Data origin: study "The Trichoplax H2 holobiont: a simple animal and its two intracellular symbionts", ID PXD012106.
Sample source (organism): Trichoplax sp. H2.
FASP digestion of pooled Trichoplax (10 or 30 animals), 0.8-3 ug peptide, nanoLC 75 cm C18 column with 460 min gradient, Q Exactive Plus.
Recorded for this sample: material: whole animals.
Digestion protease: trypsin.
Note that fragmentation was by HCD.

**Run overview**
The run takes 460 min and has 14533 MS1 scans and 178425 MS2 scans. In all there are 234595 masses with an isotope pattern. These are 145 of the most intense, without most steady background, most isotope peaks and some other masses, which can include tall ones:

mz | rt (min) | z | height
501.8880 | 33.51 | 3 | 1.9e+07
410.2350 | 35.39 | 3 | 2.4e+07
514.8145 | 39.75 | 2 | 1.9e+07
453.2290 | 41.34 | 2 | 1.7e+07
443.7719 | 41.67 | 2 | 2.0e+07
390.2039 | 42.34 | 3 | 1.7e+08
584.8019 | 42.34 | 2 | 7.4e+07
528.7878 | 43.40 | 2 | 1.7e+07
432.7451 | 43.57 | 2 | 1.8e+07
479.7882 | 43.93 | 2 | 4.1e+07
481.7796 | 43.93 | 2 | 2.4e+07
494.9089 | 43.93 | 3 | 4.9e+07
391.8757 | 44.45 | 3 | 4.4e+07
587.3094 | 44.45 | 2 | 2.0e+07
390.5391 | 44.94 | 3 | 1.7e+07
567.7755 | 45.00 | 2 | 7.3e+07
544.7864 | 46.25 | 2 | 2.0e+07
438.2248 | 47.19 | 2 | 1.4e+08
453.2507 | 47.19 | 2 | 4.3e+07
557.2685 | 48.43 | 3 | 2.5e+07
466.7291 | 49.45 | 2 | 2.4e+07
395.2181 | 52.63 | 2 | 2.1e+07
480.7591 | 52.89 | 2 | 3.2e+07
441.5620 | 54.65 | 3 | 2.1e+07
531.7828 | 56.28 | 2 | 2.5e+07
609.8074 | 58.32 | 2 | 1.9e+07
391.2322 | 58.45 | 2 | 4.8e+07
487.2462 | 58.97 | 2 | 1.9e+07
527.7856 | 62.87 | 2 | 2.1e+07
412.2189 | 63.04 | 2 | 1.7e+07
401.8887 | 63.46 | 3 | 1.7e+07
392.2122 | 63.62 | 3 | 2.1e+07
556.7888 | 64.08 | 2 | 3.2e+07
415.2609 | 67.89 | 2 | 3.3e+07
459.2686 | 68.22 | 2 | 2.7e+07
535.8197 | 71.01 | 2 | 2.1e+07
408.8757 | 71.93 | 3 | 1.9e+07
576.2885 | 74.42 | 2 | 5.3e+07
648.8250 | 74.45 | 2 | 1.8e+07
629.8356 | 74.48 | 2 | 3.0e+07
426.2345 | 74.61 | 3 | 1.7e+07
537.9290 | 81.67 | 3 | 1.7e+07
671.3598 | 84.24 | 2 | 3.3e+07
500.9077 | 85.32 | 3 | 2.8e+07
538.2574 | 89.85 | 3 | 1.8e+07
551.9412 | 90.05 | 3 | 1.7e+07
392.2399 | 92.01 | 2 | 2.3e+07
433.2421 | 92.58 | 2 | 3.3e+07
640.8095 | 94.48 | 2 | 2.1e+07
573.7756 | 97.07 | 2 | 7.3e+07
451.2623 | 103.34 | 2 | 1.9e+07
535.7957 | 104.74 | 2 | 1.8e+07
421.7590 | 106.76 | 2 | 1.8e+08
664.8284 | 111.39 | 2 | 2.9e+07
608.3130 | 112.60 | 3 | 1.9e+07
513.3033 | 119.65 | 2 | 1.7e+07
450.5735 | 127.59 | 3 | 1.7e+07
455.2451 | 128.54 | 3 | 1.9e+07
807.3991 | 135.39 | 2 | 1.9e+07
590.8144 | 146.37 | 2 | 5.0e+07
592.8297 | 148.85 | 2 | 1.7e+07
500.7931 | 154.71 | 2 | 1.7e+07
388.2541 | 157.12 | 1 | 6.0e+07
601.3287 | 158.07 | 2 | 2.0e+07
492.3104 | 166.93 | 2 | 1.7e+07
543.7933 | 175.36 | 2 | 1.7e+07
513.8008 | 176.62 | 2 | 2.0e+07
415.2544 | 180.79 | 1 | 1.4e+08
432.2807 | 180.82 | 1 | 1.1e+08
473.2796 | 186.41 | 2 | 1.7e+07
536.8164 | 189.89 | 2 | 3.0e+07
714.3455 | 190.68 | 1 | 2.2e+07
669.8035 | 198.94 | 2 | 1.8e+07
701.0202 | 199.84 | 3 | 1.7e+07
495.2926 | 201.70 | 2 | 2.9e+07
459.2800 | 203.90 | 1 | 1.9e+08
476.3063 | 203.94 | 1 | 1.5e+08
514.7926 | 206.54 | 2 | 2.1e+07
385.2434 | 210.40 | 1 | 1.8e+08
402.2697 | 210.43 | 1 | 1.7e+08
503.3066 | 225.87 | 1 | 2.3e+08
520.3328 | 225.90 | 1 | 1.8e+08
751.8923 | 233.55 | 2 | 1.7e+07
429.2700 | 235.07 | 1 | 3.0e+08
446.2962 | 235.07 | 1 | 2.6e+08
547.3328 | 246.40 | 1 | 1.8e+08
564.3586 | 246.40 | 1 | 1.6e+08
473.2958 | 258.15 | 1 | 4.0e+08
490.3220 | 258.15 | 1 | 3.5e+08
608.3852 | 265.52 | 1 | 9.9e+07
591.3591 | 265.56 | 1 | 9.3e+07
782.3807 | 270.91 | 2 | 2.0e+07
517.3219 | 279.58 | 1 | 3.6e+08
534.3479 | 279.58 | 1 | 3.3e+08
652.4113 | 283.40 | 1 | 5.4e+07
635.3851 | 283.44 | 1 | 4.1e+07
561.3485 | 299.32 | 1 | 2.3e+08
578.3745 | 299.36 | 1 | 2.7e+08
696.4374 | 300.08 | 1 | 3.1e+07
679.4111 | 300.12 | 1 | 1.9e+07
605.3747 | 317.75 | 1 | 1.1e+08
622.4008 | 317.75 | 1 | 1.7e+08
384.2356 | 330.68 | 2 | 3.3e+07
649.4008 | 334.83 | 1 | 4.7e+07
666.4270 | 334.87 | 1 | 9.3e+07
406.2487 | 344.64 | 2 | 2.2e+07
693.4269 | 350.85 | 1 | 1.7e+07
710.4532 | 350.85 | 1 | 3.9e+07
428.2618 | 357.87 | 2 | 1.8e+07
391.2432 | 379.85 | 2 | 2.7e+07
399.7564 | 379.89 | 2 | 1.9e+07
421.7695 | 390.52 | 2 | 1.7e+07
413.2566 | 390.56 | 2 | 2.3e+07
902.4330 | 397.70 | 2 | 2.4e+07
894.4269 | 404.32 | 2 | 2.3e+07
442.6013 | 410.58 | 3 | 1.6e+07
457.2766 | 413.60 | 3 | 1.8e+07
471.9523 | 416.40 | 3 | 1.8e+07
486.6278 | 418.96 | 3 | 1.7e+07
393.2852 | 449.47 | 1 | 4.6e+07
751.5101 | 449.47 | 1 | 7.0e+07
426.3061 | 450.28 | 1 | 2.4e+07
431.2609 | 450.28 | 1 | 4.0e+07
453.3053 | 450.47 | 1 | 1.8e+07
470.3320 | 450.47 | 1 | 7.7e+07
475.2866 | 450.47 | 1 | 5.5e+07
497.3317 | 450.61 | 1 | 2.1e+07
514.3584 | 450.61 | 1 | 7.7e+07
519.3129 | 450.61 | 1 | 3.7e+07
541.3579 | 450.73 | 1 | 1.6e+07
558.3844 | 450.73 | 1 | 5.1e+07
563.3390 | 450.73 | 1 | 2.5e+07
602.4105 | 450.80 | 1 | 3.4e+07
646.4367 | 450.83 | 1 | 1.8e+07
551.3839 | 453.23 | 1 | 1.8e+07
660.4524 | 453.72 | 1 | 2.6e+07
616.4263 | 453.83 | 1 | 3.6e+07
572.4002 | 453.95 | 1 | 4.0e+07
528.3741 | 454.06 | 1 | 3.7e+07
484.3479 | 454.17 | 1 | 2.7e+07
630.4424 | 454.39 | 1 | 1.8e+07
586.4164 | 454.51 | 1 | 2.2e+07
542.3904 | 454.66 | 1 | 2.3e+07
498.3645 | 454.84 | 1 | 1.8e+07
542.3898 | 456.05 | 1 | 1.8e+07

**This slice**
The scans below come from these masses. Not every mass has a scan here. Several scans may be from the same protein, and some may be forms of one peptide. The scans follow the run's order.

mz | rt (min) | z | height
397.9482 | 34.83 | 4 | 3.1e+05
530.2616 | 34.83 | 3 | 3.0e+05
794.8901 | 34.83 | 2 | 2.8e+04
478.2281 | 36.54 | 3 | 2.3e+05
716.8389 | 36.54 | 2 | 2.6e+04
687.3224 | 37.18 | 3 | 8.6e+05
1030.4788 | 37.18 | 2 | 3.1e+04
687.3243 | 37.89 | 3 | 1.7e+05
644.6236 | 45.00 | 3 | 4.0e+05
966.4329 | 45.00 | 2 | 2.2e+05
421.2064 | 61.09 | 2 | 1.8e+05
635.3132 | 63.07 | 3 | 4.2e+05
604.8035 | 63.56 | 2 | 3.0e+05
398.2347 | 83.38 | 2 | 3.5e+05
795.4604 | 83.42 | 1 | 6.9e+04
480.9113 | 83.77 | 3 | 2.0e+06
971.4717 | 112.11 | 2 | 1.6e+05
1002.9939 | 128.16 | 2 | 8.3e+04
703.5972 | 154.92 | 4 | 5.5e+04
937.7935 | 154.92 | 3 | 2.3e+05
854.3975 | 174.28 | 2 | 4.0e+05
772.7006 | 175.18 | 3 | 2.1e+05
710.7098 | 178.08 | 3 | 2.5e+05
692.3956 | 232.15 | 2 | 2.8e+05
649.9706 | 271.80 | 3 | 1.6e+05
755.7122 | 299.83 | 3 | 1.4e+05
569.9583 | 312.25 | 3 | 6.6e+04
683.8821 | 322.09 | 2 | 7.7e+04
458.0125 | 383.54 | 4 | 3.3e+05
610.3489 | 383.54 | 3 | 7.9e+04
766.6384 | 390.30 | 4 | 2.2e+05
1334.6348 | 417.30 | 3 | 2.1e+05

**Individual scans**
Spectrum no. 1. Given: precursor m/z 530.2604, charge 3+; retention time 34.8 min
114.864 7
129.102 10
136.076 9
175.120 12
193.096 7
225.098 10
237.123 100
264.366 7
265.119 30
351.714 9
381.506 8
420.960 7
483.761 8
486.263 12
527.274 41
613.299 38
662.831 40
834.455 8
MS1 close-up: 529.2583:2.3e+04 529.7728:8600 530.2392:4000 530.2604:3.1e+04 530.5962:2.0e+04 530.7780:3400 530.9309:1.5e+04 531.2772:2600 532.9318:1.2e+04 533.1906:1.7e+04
Possible identities:
#1 TYVGDSPDDKAHKR (confidence 90%)
From: Arrestin C-terminal-like domain-containing protein (TRIADDRAFT_64255, B3S7M0, Trichoplax adhaerens)
Fragment annotation:
- 237.123: a2
- 527.274: y9^2+
- 662.831: y12^2+
- 613.299: y11^2+
- 265.119: b2
- 175.120: y1
- 136.076: imm Y
- 483.761: y8^2+

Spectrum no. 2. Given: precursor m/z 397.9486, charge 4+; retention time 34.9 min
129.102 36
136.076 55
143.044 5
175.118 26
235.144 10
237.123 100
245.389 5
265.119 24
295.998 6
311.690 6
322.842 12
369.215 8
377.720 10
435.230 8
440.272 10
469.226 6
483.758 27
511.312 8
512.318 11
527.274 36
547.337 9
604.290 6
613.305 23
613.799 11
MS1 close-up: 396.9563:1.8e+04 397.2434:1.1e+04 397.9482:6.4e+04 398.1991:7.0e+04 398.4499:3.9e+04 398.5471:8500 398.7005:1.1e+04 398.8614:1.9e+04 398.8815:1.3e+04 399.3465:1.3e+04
The same neutral mass as scan 1, in a different charge state and at about the same time. Shared peaks include scan 1's b2, y1, y8^2+, y9^2+ and y11^2+.
Possible identities:
#1 TYVGDSPDDKAHKR (confidence 99%)
From: Arrestin C-terminal-like domain-containing protein (TRIADDRAFT_64255, B3S7M0, Trichoplax adhaerens)
Fragment annotation:
- 237.123: a2
- 136.076: imm Y
- 527.274: y9^2+
- 483.758: y8^2+
- 175.118: y1
- 265.119: b2
- 613.305: y11^2+
- 322.842: y8^3+
- 377.720: y6^2+
- 440.272: y3
- 511.312: y4
- 435.230: y7^2+
- 311.690: y5-17^2+
- 604.290: y11-18^2+

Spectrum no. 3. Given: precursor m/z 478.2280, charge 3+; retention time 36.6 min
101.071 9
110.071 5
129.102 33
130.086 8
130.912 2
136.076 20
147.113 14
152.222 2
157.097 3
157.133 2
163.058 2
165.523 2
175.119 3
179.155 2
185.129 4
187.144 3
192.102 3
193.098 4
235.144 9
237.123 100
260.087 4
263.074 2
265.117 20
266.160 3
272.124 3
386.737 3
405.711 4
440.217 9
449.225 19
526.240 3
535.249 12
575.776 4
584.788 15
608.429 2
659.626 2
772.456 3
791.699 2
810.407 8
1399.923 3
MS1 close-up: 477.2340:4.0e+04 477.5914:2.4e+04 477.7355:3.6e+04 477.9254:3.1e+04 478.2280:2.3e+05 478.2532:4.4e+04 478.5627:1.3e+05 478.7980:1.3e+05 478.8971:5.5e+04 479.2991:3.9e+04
Against scan 1, the neutral mass is about 156.10 Da lighter. The peaks in common include that scan's b2. Shifted by that mass, divided by the ion's charge: scan 1's y8^2+ to 405.711 (y7^2+ here), y9^2+ to 449.225 (y8^2+ here), y11^2+ to 535.249 (y10^2+ here), y12^2+ to 584.788 (y11^2+ here).
Possible identities:
#1 TYVGDSPDDKAHK (confidence 90%)
From: Arrestin C-terminal-like domain-containing protein (TRIADDRAFT_64255, B3S7M0, Trichoplax adhaerens)
Fragment annotation:
- 237.123: a2
- 129.102: y1-18
- 136.076: imm Y
- 265.117: b2
- 449.225: y8^2+
- 584.788: y11^2+
- 147.113: y1
- 535.249: y10^2+
- 440.217: y8-18^2+
- 810.407: y7
- 130.086: y1-17
- 110.071: imm H
- 405.711: y7^2+
- 575.776: y11-18^2+
- 260.087: internal-GDS
- 272.124: internal-VGD
- 266.160: y2-18
- 526.240: y10-18^2+
- 157.097: internal-VG

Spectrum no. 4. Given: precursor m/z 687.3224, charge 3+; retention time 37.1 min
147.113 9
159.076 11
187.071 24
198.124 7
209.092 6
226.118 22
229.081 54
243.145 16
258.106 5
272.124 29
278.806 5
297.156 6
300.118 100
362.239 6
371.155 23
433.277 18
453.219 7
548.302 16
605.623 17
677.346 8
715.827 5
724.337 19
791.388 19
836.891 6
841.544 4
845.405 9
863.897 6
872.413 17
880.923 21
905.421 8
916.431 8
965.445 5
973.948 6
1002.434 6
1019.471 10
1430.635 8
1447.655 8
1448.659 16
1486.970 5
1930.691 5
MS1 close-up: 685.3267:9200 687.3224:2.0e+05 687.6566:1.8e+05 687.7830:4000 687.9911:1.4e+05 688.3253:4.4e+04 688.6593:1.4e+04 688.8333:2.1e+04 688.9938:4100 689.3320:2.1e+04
Possible identities:
#1 (ac)-ADAANKPTTENNNEDASKK (confidence 99%)
From: Arrestin C-terminal-like domain-containing protein (TRIADDRAFT_64255, B3S7M0, Trichoplax adhaerens)
Fragment annotation:
- 300.118: b3
- 229.081: b2
- 272.124: a3
- 187.071: internal-DA
- 371.155: b4
- 880.923: y16^2+
- 724.337: y13^2+
- 791.388: y7
- 433.277: y4
- 872.413: y16-17^2+
- 548.302: y5
- 243.145: internal-NK
- 159.076: internal-AS
- 1019.471: y9
- 147.113: y1
- 845.405: y15^2+
- 677.346: y6
- 1430.635: y13-17
- 916.431: y17^2+
- 1447.655: y13
- 905.421: y8
- 453.219: y8^2+
- 973.948: y18^2+
- 362.239: y3
- 836.891: y15-17^2+
- 965.445: y18-17^2+
- 715.827: y13-17^2+
- 258.106: internal-DAA

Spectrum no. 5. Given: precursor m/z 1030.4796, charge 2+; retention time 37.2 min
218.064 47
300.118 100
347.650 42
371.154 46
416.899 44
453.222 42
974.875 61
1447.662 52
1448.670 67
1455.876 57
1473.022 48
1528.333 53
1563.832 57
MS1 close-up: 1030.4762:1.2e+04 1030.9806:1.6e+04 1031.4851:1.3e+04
Same neutral mass as scan 4, at another charge and at about the same time. Recurring here: scan 4's b3, b4 and y13.
Possible identities:
#1 (ac)-ADAANKPTTENNNEDASKK (confidence 60%)
From: Arrestin C-terminal-like domain-containing protein (TRIADDRAFT_64255, B3S7M0, Trichoplax adhaerens), if the peptide is right
Fragment annotation:
- 300.118: b3
- 1448.670: y13 iso1
- 1447.662: y13
- 371.154: b4

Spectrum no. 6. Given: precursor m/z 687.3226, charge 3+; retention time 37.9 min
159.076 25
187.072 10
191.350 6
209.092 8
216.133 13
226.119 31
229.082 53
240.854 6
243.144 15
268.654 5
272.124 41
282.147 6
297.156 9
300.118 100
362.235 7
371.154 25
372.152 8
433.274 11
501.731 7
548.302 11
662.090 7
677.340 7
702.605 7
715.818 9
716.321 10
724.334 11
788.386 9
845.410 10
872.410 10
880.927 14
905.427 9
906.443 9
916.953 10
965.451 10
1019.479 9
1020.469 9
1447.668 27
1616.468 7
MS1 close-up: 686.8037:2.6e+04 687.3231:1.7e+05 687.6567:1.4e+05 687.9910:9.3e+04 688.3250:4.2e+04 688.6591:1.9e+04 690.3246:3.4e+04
The same precursor as scan 4. The peaks in common include that scan's y5, y6, y8, y9, y13, y13^2+, y15^2+ and y16^2+.
Possible identities:
#1 (ac)-ADAANKPTTENNNEDASKK (confidence 99%)
From: Arrestin C-terminal-like domain-containing protein (TRIADDRAFT_64255, B3S7M0, Trichoplax adhaerens)
Fragment annotation:
- 300.118: b3
- 229.082: b2
- 272.124: a3
- 1447.668: y13
- 159.076: internal-AS
- 371.154: b4
- 243.144: internal-NK
- 880.927: y16^2+
- 216.133: internal-SK
- 724.334: y13^2+
- 433.274: y4
- 548.302: y5
- 716.321: y13-17^2+ iso1
- 845.410: y15^2+
- 872.410: y16-17^2+
- 187.072: internal-DA
- 965.451: y18-17^2+
- 788.386: y14^2+
- 905.427: y8
- 1019.479: y9
- 715.818: y13-17^2+
- 372.152: internal-DAAN
- 501.731: y9-17^2+
- 362.235: y3
- 677.340: y6

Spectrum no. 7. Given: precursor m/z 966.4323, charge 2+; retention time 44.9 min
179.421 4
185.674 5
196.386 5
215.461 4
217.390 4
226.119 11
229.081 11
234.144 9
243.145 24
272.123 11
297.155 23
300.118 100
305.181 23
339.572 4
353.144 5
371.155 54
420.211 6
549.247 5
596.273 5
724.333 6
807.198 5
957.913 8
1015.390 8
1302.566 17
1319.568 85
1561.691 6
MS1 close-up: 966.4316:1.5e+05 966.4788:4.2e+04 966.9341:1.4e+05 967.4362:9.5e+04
Compared with scan 4, this peptide measures about 128.10 Da lighter. The peaks in common include scan 4's b2, b3 and b4. Shifted by that mass: that scan's y3 to 234.144 (y2 here), y4 to 305.181 (y3 here), y5 to 420.211 (y4 here), y6 to 549.247 (y5 here), y13 to 1319.568 (y12 here).
Possible identities:
#1 (ac)-ADAANKPTTENNNEDASK (confidence 99%)
From: Arrestin C-terminal-like domain-containing protein (TRIADDRAFT_64255, B3S7M0, Trichoplax adhaerens)
Fragment annotation:
- 300.118: b3
- 1319.568: y12
- 371.155: b4
- 243.145: internal-NK
- 305.181: y3
- 272.123: a3
- 229.081: b2
- 234.144: y2
- 957.913: p-17^2+
- 420.211: y4
- 724.333: y13^2+
- 1561.691: y14
- 549.247: y5
- 353.144: b4-18

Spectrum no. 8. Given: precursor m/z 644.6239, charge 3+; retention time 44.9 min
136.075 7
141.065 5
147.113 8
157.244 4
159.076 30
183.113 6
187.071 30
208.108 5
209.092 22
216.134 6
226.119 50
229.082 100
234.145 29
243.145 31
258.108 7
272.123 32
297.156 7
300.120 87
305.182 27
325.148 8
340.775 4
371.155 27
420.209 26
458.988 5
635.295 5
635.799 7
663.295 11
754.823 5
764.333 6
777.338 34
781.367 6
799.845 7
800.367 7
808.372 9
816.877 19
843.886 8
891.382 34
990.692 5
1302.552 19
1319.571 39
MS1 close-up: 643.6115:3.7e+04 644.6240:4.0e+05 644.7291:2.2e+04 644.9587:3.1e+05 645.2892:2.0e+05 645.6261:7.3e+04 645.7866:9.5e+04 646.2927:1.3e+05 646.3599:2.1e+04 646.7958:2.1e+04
The same neutral mass as scan 7, in a different charge state and at about the same time. The peaks in common include scan 7's b2, b3, b4, y2, y3, y4 and y12.
Possible identities:
#1 (ac)-ADAANKPTTENNNEDASK (confidence 99%)
From: Arrestin C-terminal-like domain-containing protein (TRIADDRAFT_64255, B3S7M0, Trichoplax adhaerens)
Fragment annotation:
- 229.082: b2
- 300.120: b3
- 1319.571: y12
- 777.338: y7
- 891.382: y8
- 272.123: a3
- 243.145: internal-NK
- 159.076: internal-AS
- 187.071: internal-DA
- 234.145: y2
- 371.155: b4
- 305.182: y3
- 420.209: y4
- 816.877: y15^2+
- 1302.552: y12-17
- 663.295: y6
- 843.886: y16-17^2+
- 147.113: y1
- 258.108: internal-DAA
- 635.799: b12^2+ iso1
- 216.134: y2-18
- 635.295: b12^2+
- 141.065: internal-AS-18

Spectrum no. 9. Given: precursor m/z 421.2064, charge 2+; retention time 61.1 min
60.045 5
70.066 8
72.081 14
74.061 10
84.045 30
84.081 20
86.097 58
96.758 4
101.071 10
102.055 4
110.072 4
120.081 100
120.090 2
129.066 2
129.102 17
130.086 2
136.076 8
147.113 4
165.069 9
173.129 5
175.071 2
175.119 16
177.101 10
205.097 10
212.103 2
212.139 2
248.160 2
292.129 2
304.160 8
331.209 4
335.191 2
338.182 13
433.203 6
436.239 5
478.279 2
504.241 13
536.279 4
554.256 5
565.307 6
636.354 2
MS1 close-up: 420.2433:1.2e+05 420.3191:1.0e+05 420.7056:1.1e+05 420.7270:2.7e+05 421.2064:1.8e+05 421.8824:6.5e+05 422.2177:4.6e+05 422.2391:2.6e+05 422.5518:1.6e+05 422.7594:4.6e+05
Possible identities:
#1 SSITDYR (confidence 50%)
From: Tetraspanin (TRIADDRAFT_57319, B3RZ42, Trichoplax adhaerens), if the peptide is right
Fragment annotation:
- 86.097: imm L/I
- 175.119: y1
- 338.182: y2
- 74.061: imm T
- 136.076: imm Y
- 554.256: y4
- 60.045: a1
- 175.071: b2

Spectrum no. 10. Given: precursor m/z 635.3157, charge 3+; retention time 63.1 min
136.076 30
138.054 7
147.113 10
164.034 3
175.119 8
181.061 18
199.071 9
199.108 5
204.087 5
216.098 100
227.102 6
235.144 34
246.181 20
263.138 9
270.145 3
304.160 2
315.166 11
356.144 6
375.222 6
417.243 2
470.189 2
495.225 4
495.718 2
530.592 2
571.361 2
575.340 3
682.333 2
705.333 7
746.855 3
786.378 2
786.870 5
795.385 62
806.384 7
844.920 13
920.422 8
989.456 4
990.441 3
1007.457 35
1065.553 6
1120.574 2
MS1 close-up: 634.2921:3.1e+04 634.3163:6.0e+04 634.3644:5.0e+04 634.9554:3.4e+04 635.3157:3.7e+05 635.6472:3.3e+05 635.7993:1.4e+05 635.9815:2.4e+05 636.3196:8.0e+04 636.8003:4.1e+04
Possible identities:
#1 SQVPEENSTNKDTVEVK (confidence 99%)
From: Histone deacetylase domain-containing protein (TRIADDRAFT_64072, B3S2E2, Trichoplax adhaerens)
Fragment annotation:
- 216.098: b2
- 795.385: y14^2+
- 246.181: y2
- 844.920: y15^2+
- 315.166: b3
- 147.113: y1
- 199.071: b2-17
- 356.144: internal-PEE
- 227.102: internal-PE
- 375.222: y3
- 199.108: internal-PE-28
- 786.870: y14-17^2+
- 746.855: y13^2+
- 575.340: y5
- 786.378: y14-18^2+
- 530.592: y14^3+
- 470.189: internal-PEEN
- 682.333: y12^2+
- 1120.574: y10
Likely interfering peptide: VYSNTC(cam)QLER, charge 2, m/z 635.30; its peaks: y1 175.119, b2 263.138, y2 304.160, y3 417.243, y5 705.333, y6 806.384, y7 920.422, y8 1007.457

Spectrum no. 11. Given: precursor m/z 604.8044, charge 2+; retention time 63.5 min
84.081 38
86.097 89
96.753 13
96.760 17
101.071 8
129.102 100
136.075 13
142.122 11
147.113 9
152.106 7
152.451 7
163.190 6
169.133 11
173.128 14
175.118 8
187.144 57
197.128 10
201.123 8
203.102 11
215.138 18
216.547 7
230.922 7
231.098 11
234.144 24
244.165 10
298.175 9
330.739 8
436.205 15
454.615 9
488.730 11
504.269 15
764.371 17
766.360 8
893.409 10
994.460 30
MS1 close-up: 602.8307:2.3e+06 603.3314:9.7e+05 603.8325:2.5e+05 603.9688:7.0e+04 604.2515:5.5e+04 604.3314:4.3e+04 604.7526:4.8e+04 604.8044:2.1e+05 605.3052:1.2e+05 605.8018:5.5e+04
Possible identities:
#1 LTTETNLSDSK (confidence 99%)
From: Sjoegren syndrome/scleroderma autoantigen 1 (TRIADDRAFT_57151, B3S0S1, Trichoplax adhaerens)
Fragment annotation:
- 129.102: y1-18
- 86.097: imm L/I
- 187.144: a2
- 84.081: imm K-17
- 994.460: y9
- 234.144: y2
- 215.138: b2
- 764.371: y7
- 436.205: y4
- 173.128: internal-LS-28
- 231.098: internal-TE
- 203.102: internal-TT
- 488.730: y9-18^2+
- 197.128: b2-18
- 893.409: y8
- 298.175: b3-18
- 147.113: y1
- 201.123: internal-LS

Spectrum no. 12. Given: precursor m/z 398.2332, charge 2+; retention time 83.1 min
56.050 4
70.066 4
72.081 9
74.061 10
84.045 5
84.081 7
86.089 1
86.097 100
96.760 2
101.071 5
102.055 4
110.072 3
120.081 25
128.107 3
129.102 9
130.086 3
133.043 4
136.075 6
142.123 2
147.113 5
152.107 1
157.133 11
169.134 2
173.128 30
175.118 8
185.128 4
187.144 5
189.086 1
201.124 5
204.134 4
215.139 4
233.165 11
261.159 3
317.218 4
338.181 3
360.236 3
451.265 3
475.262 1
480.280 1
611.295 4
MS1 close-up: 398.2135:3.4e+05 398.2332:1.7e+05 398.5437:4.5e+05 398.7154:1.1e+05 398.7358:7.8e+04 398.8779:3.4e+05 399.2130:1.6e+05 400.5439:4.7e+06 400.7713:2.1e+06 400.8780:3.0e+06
Possible identities:
#1 LTTYLGK (confidence 98%)
From: Arrestin C-terminal-like domain-containing protein (TRIADDRAFT_64255, B3S7M0, Trichoplax adhaerens)
Fragment annotation:
- 86.097: imm L/I
- 74.061: imm T
- 129.102: y1-18
- 84.081: imm K-17
- 136.075: imm Y
- 187.144: a2
- 147.113: y1
- 204.134: y2
- 317.218: y3
- 215.139: b2
- 130.086: y1-17
- 480.280: y4

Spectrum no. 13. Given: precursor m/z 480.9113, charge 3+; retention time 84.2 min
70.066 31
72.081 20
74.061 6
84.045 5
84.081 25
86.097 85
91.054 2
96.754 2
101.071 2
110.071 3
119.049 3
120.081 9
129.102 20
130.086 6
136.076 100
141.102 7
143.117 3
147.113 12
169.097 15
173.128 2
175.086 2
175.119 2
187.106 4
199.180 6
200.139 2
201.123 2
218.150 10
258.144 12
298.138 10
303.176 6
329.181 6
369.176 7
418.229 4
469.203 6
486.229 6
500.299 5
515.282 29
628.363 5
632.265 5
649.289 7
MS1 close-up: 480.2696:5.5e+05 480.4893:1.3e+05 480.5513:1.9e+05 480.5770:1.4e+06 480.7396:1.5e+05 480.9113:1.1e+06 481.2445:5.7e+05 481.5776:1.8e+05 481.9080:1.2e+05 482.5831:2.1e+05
Possible identities:
#1 KENNYYLPAEAK with an M+1 precursor (confidence 90%)
From: Large ribosomal subunit protein uL30 (TRIADDRAFT_36785, B3SD15, Trichoplax adhaerens)
Fragment annotation:
- 136.076: imm Y
- 86.097: imm L/I
- 70.066: imm P
- 515.282: y5
- 84.081: imm K-17
- 129.102: y1-18
- 169.097: internal-PA
- 147.113: y1
- 258.144: b2
- 218.150: y2
- 298.138: internal-PAE
- 141.102: internal-PA-28
- 369.176: internal-PAEA
- 649.289: b5
- 486.229: b4
- 130.086: y1-17
- 329.181: y3-18
- 74.061: y1^2+
- 469.203: b4-17
- 628.363: y6
- 84.045: imm E-18
- 632.265: b5-17
- 418.229: y4
- 201.123: y2-17
- 200.139: y2-18

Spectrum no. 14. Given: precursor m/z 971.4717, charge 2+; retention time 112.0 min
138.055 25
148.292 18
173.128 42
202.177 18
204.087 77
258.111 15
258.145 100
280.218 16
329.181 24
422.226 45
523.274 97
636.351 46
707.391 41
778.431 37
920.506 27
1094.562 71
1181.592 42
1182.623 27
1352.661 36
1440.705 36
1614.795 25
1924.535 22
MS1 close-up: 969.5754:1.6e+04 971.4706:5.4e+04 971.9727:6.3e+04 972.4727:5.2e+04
Possible identities:
#1 SLGASSSGNSSSAAAAITSSTK (confidence 99%)
From: Beta-catenin-like protein 1 (TRIADDRAFT_63564, B3RJ00, Trichoplax adhaerens)
Fragment annotation:
- 258.145: b3
- 523.274: y5
- 1094.562: y12
- 636.351: y6
- 422.226: y4
- 173.128: a2
- 1181.592: y13
- 707.391: y7
- 778.431: y8
- 1352.661: y15
- 920.506: y10
- 329.181: b4

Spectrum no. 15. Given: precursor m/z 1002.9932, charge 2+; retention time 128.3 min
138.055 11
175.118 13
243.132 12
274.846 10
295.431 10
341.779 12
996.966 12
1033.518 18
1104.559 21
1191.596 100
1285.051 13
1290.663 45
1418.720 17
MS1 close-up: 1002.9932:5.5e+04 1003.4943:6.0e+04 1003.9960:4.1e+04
Possible identities:
#1 IEENTQVSATTETLQGQR (confidence 90%)
From: Histone deacetylase domain-containing protein (TRIADDRAFT_64072, B3S2E2, Trichoplax adhaerens)
Fragment annotation:
- 1191.596: y11
- 1290.663: y12
- 1104.559: y10
- 1033.518: y9
- 1418.720: y13
- 175.118: y1
- 243.132: b2

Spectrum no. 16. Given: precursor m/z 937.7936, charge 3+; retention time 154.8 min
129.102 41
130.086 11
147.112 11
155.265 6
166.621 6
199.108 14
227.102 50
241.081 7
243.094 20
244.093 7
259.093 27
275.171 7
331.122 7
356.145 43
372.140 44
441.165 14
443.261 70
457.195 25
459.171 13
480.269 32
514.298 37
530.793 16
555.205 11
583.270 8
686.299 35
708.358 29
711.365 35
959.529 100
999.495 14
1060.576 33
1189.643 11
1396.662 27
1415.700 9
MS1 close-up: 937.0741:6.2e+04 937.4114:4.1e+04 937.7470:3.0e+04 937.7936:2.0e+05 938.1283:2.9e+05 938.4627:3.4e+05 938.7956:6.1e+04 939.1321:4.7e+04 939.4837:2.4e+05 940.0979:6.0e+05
Possible identities:
#1 (ac)-AEESNIKPLNEEPEETPGYKAPAQK (confidence 99%)
From: Rho GDP-dissociation inhibitor 3 (TRIADDRAFT_20518, B3RMN4, Trichoplax adhaerens)
Fragment annotation:
- 959.529: y9
- 443.261: y4
- 227.102: internal-EP
- 372.140: b3
- 356.145: internal-EEP
- 129.102: y1-18
- 514.298: y5
- 686.299: b6
- 1060.576: y10
- 480.269: y9^2+
- 708.358: y13^2+
- 259.093: internal-EE
- 1396.662: b12
- 457.195: internal-PEET
- 243.094: b2
- 530.793: y10^2+
- 441.165: b4-18
- 999.495: y18^2+
- 199.108: internal-TP
- 459.171: b4
- 147.112: y1
- 555.205: b5-18
- 130.086: y1-17
- 583.270: internal-PLNEE
- 331.122: internal-ESN
- 275.171: y2
- 241.081: internal-EE-18
- 244.093: internal-NE

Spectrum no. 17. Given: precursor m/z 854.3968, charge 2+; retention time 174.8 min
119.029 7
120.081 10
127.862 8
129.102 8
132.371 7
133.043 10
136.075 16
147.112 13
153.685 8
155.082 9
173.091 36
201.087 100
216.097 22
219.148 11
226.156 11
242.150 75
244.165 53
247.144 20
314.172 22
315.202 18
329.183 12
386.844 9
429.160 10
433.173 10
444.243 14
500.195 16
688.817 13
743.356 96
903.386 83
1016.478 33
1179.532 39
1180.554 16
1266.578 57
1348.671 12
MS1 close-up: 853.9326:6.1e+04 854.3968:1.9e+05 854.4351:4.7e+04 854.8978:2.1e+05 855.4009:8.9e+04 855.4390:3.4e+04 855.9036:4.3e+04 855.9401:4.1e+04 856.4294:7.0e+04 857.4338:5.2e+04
Possible identities:
#1 AEIQSYLC(cam)PSDEAPK (confidence 99%)
From: Rho GDP-dissociation inhibitor 3 (TRIADDRAFT_20518, B3RMN4, Trichoplax adhaerens)
Fragment annotation:
- 201.087: b2
- 743.356: y7
- 903.386: y8
- 242.150: internal-IQ
- 1266.578: y11
- 244.165: y2
- 1179.532: y10
- 173.091: a2
- 1016.478: y9
- 314.172: b3
- 216.097: internal-QS
- 315.202: y3
- 136.075: imm Y
- 500.195: internal-PSDEA
- 444.243: y4
- 688.817: y12-18^2+
- 147.112: y1
- 329.183: internal-IQS
- 226.156: y2-18
- 133.043: imm C(cam)
- 429.160: internal-PSDE
- 129.102: y1-18

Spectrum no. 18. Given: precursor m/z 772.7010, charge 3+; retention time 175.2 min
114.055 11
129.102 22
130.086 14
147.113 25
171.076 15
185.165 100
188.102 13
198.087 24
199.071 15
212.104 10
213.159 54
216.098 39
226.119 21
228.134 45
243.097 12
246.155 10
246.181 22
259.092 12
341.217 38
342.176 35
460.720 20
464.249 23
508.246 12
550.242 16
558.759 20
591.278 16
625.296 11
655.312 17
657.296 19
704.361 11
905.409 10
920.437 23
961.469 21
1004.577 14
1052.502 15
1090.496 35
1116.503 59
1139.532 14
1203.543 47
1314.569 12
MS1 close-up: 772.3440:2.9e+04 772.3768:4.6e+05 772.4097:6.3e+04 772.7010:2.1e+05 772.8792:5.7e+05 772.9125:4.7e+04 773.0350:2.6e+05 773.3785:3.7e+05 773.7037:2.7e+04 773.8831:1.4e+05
Against scan 16, the neutral mass is about 495.28 Da lighter. The peaks in common include scan 16's b2 and y1. Shifted by that mass, divided by the ion's charge: scan 16's y9 to 464.249 (y4 here), y13^2+ to 460.720 (y8^2+ here).
Possible identities:
#1 (ac)-AEESNIKPLNEEPEETPGYK (confidence 90%)
From: Rho GDP-dissociation inhibitor 3 (TRIADDRAFT_20518, B3RMN4, Trichoplax adhaerens)
Fragment annotation:
- 147.113: y1
- 464.249: y4
- 920.437: y8
- 129.102: y1-18
- 460.720: y8^2+
- 130.086: y1-17
- 243.097: b2
- 114.055: b1

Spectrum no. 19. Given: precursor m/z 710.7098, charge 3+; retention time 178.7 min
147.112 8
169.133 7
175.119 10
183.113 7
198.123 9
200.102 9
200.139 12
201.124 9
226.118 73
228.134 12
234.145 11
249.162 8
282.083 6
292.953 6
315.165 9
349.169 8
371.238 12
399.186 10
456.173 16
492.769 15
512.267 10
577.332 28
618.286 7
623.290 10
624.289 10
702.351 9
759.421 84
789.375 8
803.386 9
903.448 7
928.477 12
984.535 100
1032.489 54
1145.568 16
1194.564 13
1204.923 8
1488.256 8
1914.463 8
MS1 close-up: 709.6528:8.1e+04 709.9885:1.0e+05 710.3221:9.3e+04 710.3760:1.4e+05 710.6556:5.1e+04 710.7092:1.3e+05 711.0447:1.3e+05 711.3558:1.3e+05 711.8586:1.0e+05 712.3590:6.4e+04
Possible identities:
#1 KITYAPDENIPQPTAEITK with an M+1 precursor (confidence 90%)
From: Arrestin C-terminal-like domain-containing protein (TRIADDRAFT_64255, B3S7M0, Trichoplax adhaerens)
Fragment annotation:
- 984.535: y9
- 759.421: y7
- 226.118: internal-PQ
- 1032.489: b9
- 577.332: b5
- 456.173: internal-PDEN
- 1145.568: b10
- 492.769: y9^2+
- 200.139: internal-NI-28
- 228.134: internal-NI
- 399.186: internal-PTAE
- 512.267: internal-PTAEI
- 198.123: internal-PQ-28
- 147.112: y1

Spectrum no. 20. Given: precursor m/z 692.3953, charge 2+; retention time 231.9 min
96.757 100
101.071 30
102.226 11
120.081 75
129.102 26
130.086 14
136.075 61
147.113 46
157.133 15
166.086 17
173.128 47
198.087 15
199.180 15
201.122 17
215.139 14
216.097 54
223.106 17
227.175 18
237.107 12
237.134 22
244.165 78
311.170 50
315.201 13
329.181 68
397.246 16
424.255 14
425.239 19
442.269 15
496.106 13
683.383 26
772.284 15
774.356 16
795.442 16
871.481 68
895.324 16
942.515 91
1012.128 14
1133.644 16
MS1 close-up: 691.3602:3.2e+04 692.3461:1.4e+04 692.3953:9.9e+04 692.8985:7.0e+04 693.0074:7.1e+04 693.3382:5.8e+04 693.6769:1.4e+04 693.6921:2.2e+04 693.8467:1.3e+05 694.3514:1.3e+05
Possible identities:
#1 QSLLAGVDLTAAPK (confidence 99%)
From: Rho GDP-dissociation inhibitor 3 (TRIADDRAFT_20518, B3RMN4, Trichoplax adhaerens)
Fragment annotation:
- 942.515: y10
- 244.165: y2
- 329.181: b3
- 871.481: y9
- 216.097: b2
- 311.170: b3-18
- 173.128: internal-SL-28
- 147.113: y1
- 101.071: a1
- 683.383: p-18^2+
- 129.102: y1-18
- 425.239: b4-17
- 227.175: internal-LL
- 201.122: internal-SL
- 198.087: b2-18
- 442.269: b4
- 199.180: internal-LL-28
- 215.139: internal-LT
- 424.255: b4-18
- 130.086: y1-17
- 315.201: y3

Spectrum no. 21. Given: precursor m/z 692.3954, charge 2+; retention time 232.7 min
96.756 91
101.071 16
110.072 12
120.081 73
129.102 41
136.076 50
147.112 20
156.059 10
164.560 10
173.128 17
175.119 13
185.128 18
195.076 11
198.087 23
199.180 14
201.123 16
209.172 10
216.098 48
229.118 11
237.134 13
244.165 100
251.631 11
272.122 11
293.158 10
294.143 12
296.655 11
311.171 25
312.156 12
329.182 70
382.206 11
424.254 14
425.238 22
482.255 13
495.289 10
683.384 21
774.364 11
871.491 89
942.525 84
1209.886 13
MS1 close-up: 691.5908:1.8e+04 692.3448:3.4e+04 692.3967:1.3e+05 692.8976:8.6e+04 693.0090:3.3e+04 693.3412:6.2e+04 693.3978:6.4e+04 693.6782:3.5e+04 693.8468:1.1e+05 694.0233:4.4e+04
The same precursor as scan 20. The peaks in common include that scan's b2, b3, y1, y2, y9 and y10.
Possible identities:
#1 QSLLAGVDLTAAPK (confidence 90%)
From: Rho GDP-dissociation inhibitor 3 (TRIADDRAFT_20518, B3RMN4, Trichoplax adhaerens)
Fragment annotation:
- 244.165: y2
- 871.491: y9
- 942.525: y10
- 329.182: b3
- 216.098: b2
- 129.102: y1-18
- 311.171: b3-18
- 198.087: b2-18
- 425.238: b4-17
- 683.384: p-18^2+
- 147.112: y1
- 185.128: internal-LA
- 173.128: internal-SL-28
- 101.071: a1
- 201.123: internal-SL
- 424.254: b4-18
- 312.156: b3-17
- 229.118: internal-DL
- 272.122: internal-GVD
- 495.289: b5-18

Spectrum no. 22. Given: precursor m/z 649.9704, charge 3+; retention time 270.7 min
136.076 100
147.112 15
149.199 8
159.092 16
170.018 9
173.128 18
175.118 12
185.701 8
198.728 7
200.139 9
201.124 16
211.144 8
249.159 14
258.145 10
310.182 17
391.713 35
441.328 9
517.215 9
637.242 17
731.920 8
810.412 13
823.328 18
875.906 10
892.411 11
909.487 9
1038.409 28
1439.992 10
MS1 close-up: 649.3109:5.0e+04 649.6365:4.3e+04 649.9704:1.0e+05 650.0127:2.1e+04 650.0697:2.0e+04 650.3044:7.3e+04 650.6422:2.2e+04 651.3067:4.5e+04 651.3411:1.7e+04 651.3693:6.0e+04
Possible identities: unknown

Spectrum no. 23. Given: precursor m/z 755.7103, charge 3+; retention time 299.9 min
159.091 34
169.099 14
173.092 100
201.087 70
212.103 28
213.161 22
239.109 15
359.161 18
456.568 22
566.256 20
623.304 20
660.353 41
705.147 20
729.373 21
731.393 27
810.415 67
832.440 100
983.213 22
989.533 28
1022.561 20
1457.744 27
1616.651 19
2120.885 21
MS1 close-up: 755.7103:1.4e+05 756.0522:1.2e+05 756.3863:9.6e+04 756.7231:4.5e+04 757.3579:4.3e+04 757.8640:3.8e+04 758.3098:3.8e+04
Possible identities: unknown

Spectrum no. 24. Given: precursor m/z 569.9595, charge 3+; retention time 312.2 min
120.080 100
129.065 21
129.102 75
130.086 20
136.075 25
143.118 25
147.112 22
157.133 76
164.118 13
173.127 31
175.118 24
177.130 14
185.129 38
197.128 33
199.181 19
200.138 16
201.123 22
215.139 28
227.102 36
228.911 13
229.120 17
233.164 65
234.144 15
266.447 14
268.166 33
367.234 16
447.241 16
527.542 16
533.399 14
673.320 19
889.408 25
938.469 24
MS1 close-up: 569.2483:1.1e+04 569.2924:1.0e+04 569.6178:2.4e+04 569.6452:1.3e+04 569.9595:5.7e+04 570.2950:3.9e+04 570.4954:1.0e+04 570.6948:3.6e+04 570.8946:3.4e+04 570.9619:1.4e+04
Possible identities: unassigned

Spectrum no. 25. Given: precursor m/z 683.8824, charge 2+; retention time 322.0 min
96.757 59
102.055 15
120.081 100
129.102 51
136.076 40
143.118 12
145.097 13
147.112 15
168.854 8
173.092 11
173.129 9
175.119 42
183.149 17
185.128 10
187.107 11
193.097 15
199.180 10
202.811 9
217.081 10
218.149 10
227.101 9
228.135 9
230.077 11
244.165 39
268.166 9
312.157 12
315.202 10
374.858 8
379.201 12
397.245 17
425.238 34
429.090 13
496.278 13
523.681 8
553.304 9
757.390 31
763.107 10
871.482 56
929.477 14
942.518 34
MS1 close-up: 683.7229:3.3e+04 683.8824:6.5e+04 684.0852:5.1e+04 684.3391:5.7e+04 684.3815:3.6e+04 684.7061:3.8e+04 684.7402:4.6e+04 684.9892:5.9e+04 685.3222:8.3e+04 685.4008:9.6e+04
Compared with scan 20, the neutral mass is about 17.03 Da lighter. Shared peaks include that scan's y1, y2, y3, y9 and y10. Shifted by that mass: scan 20's b3 to 312.157, b4 to 425.238.
Possible identities:
#1 (pyro)-QSLLAGVDLTAAPK (confidence 99%)
From: Rho GDP-dissociation inhibitor 3 (TRIADDRAFT_20518, B3RMN4, Trichoplax adhaerens)
Fragment annotation:
- 871.482: y9
- 129.102: y1-18
- 244.165: y2
- 942.518: y10
- 425.238: b4
- 397.245: a4
- 147.112: y1
- 496.278: b5
- 312.157: b3
- 315.202: y3
- 228.135: internal-AGV
- 553.304: b6

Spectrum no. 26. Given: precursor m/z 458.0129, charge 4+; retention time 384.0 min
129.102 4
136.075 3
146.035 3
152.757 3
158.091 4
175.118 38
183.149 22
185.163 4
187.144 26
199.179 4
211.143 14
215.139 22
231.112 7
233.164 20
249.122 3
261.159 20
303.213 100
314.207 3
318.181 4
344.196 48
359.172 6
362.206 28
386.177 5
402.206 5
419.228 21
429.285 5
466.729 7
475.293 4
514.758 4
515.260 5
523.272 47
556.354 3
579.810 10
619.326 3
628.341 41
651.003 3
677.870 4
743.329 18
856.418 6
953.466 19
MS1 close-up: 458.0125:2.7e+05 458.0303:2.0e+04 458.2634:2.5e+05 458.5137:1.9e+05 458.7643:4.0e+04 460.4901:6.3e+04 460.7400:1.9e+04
Possible identities:
#1 IFTLVPLLEDNRDKR (confidence 99%)
From: Arrestin C-terminal-like domain-containing protein (TRIADDRAFT_64255, B3S7M0, Trichoplax adhaerens)
Fragment annotation:
- 303.213: y2
- 344.196: b3-18
- 523.272: y8^2+
- 628.341: y10^2+
- 175.118: y1
- 362.206: b3
- 187.144: internal-TL-28
- 183.149: internal-PL-28
- 215.139: internal-TL
- 419.228: y10^3+
- 233.164: a2
- 261.159: b2
- 211.143: internal-PL
- 579.810: y9^2+
- 466.729: y7^2+
- 231.112: internal-FT-18
- 386.177: internal-DNR
- 402.206: y6^2+
- 515.260: y8-17^2+ iso1
- 158.091: y1-17
- 677.870: y11^2+
- 475.293: b4
- 514.758: y8-17^2+
- 249.122: internal-FT
- 556.354: b5-18
- 619.326: y10-18^2+
- 314.207: internal-TLV

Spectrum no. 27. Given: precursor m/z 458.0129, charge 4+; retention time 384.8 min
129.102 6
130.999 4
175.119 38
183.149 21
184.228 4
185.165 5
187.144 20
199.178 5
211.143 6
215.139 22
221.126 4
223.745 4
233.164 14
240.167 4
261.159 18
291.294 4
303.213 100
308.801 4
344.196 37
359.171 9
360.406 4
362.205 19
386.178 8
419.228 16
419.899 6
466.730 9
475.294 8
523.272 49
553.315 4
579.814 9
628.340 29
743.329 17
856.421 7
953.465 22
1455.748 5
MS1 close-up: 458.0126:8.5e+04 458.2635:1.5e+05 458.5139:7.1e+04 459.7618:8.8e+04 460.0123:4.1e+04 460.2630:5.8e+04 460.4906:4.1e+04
The same precursor as scan 26. The peaks in common include scan 26's b4, y1, y2, y7^2+, y8^2+, y9^2+, y10^2+ and y10^3+.
Possible identities:
#1 IFTLVPLLEDNRDKR (confidence 99%)
From: Arrestin C-terminal-like domain-containing protein (TRIADDRAFT_64255, B3S7M0, Trichoplax adhaerens)
Fragment annotation:
- 303.213: y2
- 523.272: y8^2+
- 175.119: y1
- 344.196: b3-18
- 628.340: y10^2+
- 215.139: internal-TL
- 183.149: internal-PL-28
- 187.144: internal-TL-28
- 362.205: b3
- 261.159: b2
- 419.228: y10^3+
- 233.164: a2
- 579.814: y9^2+
- 466.730: y7^2+
- 386.178: internal-DNR
- 475.294: b4
- 211.143: internal-PL

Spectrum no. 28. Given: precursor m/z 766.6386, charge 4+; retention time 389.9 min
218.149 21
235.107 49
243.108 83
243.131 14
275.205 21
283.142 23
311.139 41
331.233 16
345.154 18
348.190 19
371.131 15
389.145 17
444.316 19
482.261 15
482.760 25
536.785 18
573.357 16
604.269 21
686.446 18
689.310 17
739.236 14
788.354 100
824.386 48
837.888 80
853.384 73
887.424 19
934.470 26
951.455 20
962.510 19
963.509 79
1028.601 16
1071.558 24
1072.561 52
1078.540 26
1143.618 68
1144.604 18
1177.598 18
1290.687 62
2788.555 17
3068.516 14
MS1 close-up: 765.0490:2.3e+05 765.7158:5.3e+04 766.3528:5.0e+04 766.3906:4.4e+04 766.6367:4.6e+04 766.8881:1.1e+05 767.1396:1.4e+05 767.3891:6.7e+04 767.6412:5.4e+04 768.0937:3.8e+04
Possible identities:
#1 DFVDHIDHIDPVDGVVLVDPEYIADKK (confidence 90%)
From: Arrestin C-terminal-like domain-containing protein (TRIADDRAFT_64255, B3S7M0, Trichoplax adhaerens)
Fragment annotation:
- 788.354: b14^2+
- 837.888: b15^2+
- 963.509: y8
- 1290.687: y11
- 235.107: a2
- 934.470: y25^3+
- 1078.540: y9
- 604.269: b10^2+
- 275.205: y2
- 348.190: internal-YIA
- 887.424: b16^2+
- 1177.598: y10
- 689.310: internal-PEYIAD
- 482.261: y8^2+

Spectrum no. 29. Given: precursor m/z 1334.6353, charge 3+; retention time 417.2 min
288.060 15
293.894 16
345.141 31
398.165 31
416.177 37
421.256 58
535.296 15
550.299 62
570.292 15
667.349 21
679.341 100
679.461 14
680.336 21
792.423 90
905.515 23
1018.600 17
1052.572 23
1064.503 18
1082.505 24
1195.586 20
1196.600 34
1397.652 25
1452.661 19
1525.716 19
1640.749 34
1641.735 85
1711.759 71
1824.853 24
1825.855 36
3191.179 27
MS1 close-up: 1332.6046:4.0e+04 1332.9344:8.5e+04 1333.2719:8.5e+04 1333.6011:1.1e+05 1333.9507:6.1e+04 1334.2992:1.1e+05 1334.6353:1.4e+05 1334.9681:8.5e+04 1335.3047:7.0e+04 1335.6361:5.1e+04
Possible identities:
#1 NTEAPIDNNLIMFDTSGTGALLADQDDDFIIEEFVR with an M+2 precursor (confidence 90%)
From: Arrestin C-terminal-like domain-containing protein (TRIADDRAFT_64255, B3S7M0, Trichoplax adhaerens)
Fragment annotation:
- 679.341: y5
- 792.423: y6
- 1711.759: y14
- 550.299: y4
- 421.256: y3
- 416.177: b4
- 1825.855: y15 iso1
- 1196.600: b11 iso1
- 1640.749: y13
- 398.165: b4-18
- 345.141: b3
- 1397.652: y11
- 1824.853: y15
- 1082.505: b10
- 1052.572: y8
- 905.515: y7
- 1195.586: b11
- 1525.716: y12
- 1064.503: b10-18

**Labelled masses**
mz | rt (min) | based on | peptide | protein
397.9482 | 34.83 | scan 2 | TYVGDSPDDKAHKR | Arrestin C-terminal-like domain-containing protein (B3S7M0)
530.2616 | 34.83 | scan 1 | TYVGDSPDDKAHKR | Arrestin C-terminal-like domain-containing protein (B3S7M0)
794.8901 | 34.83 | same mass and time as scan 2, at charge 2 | TYVGDSPDDKAHKR | Arrestin C-terminal-like domain-containing protein (B3S7M0)
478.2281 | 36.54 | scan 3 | TYVGDSPDDKAHK | Arrestin C-terminal-like domain-containing protein (B3S7M0)
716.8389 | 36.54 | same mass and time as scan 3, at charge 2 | TYVGDSPDDKAHK | Arrestin C-terminal-like domain-containing protein (B3S7M0)
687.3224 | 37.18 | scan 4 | (ac)-ADAANKPTTENNNEDASKK | Arrestin C-terminal-like domain-containing protein (B3S7M0)
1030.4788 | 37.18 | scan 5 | (ac)-ADAANKPTTENNNEDASKK (uncertain) | Arrestin C-terminal-like domain-containing protein (B3S7M0), if the peptide is right
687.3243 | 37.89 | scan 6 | (ac)-ADAANKPTTENNNEDASKK | Arrestin C-terminal-like domain-containing protein (B3S7M0)
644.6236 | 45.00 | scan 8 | (ac)-ADAANKPTTENNNEDASK | Arrestin C-terminal-like domain-containing protein (B3S7M0)
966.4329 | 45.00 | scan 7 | (ac)-ADAANKPTTENNNEDASK | Arrestin C-terminal-like domain-containing protein (B3S7M0)
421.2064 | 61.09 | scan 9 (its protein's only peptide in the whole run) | SSITDYR (only a guess) | Tetraspanin (B3RZ42), if the peptide is right (rests on one peptide)
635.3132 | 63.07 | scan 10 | SQVPEENSTNKDTVEVK | Histone deacetylase domain-containing protein (B3S2E2)
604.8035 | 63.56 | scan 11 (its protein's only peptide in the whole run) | LTTETNLSDSK | Sjoegren syndrome/scleroderma autoantigen 1 (B3S0S1) (rests on one peptide)
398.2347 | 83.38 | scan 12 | LTTYLGK | Arrestin C-terminal-like domain-containing protein (B3S7M0)
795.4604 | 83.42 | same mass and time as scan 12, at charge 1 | LTTYLGK | Arrestin C-terminal-like domain-containing protein (B3S7M0)
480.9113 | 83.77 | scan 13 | KENNYYLPAEAK with an M+1 precursor | Large ribosomal subunit protein uL30 (B3SD15)
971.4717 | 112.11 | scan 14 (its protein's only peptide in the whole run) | SLGASSSGNSSSAAAAITSSTK | Beta-catenin-like protein 1 (B3RJ00) (rests on one peptide)
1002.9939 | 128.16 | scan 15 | IEENTQVSATTETLQGQR | Histone deacetylase domain-containing protein (B3S2E2)
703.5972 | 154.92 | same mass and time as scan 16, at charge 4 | (ac)-AEESNIKPLNEEPEETPGYKAPAQK | Rho GDP-dissociation inhibitor 3 (B3RMN4)
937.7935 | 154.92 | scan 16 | (ac)-AEESNIKPLNEEPEETPGYKAPAQK | Rho GDP-dissociation inhibitor 3 (B3RMN4)
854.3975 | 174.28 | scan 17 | AEIQSYLC(cam)PSDEAPK | Rho GDP-dissociation inhibitor 3 (B3RMN4)
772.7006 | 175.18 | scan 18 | (ac)-AEESNIKPLNEEPEETPGYK | Rho GDP-dissociation inhibitor 3 (B3RMN4)
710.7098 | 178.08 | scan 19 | KITYAPDENIPQPTAEITK with an M+1 precursor | Arrestin C-terminal-like domain-containing protein (B3S7M0)
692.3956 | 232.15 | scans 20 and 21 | QSLLAGVDLTAAPK | Rho GDP-dissociation inhibitor 3 (B3RMN4)
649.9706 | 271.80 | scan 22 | no label | -
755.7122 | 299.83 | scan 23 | no label | -
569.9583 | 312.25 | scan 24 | no label | -
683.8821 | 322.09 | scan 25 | (pyro)-QSLLAGVDLTAAPK | Rho GDP-dissociation inhibitor 3 (B3RMN4)
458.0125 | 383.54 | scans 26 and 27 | IFTLVPLLEDNRDKR | Arrestin C-terminal-like domain-containing protein (B3S7M0)
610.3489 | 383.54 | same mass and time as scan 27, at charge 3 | IFTLVPLLEDNRDKR | Arrestin C-terminal-like domain-containing protein (B3S7M0)
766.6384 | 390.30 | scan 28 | DFVDHIDHIDPVDGVVLVDPEYIADKK | Arrestin C-terminal-like domain-containing protein (B3S7M0)
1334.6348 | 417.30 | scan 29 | NTEAPIDNNLIMFDTSGTGALLADQDDDFIIEEFVR with an M+2 precursor | Arrestin C-terminal-like domain-containing protein (B3S7M0)

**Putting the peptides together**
- Scans 1, 2, 3, 4, 6, 7, 8, 12, 19, 26, 27, 28 and 29: 9 peptides of Arrestin C-terminal-like domain-containing protein (TRIADDRAFT_64255, B3S7M0, Trichoplax adhaerens). These scans cover residues 2-20, 35-41, 43-69, 165-178, 187-205, 290-304 and 395-430 of its 443 residues. Scan 5 may belong here too.
- Scans 10 and 15: 2 peptides of Histone deacetylase domain-containing protein (TRIADDRAFT_64072, B3S2E2, Trichoplax adhaerens). These scans cover residues 442-459 and 526-542 of its 565 residues.
- Scans 16, 17, 18, 20, 21 and 25: 4 peptides of Rho GDP-dissociation inhibitor 3 (TRIADDRAFT_20518, B3RMN4, Trichoplax adhaerens). These scans cover residues 2-26, 46-59 and 147-161 of its 197 residues.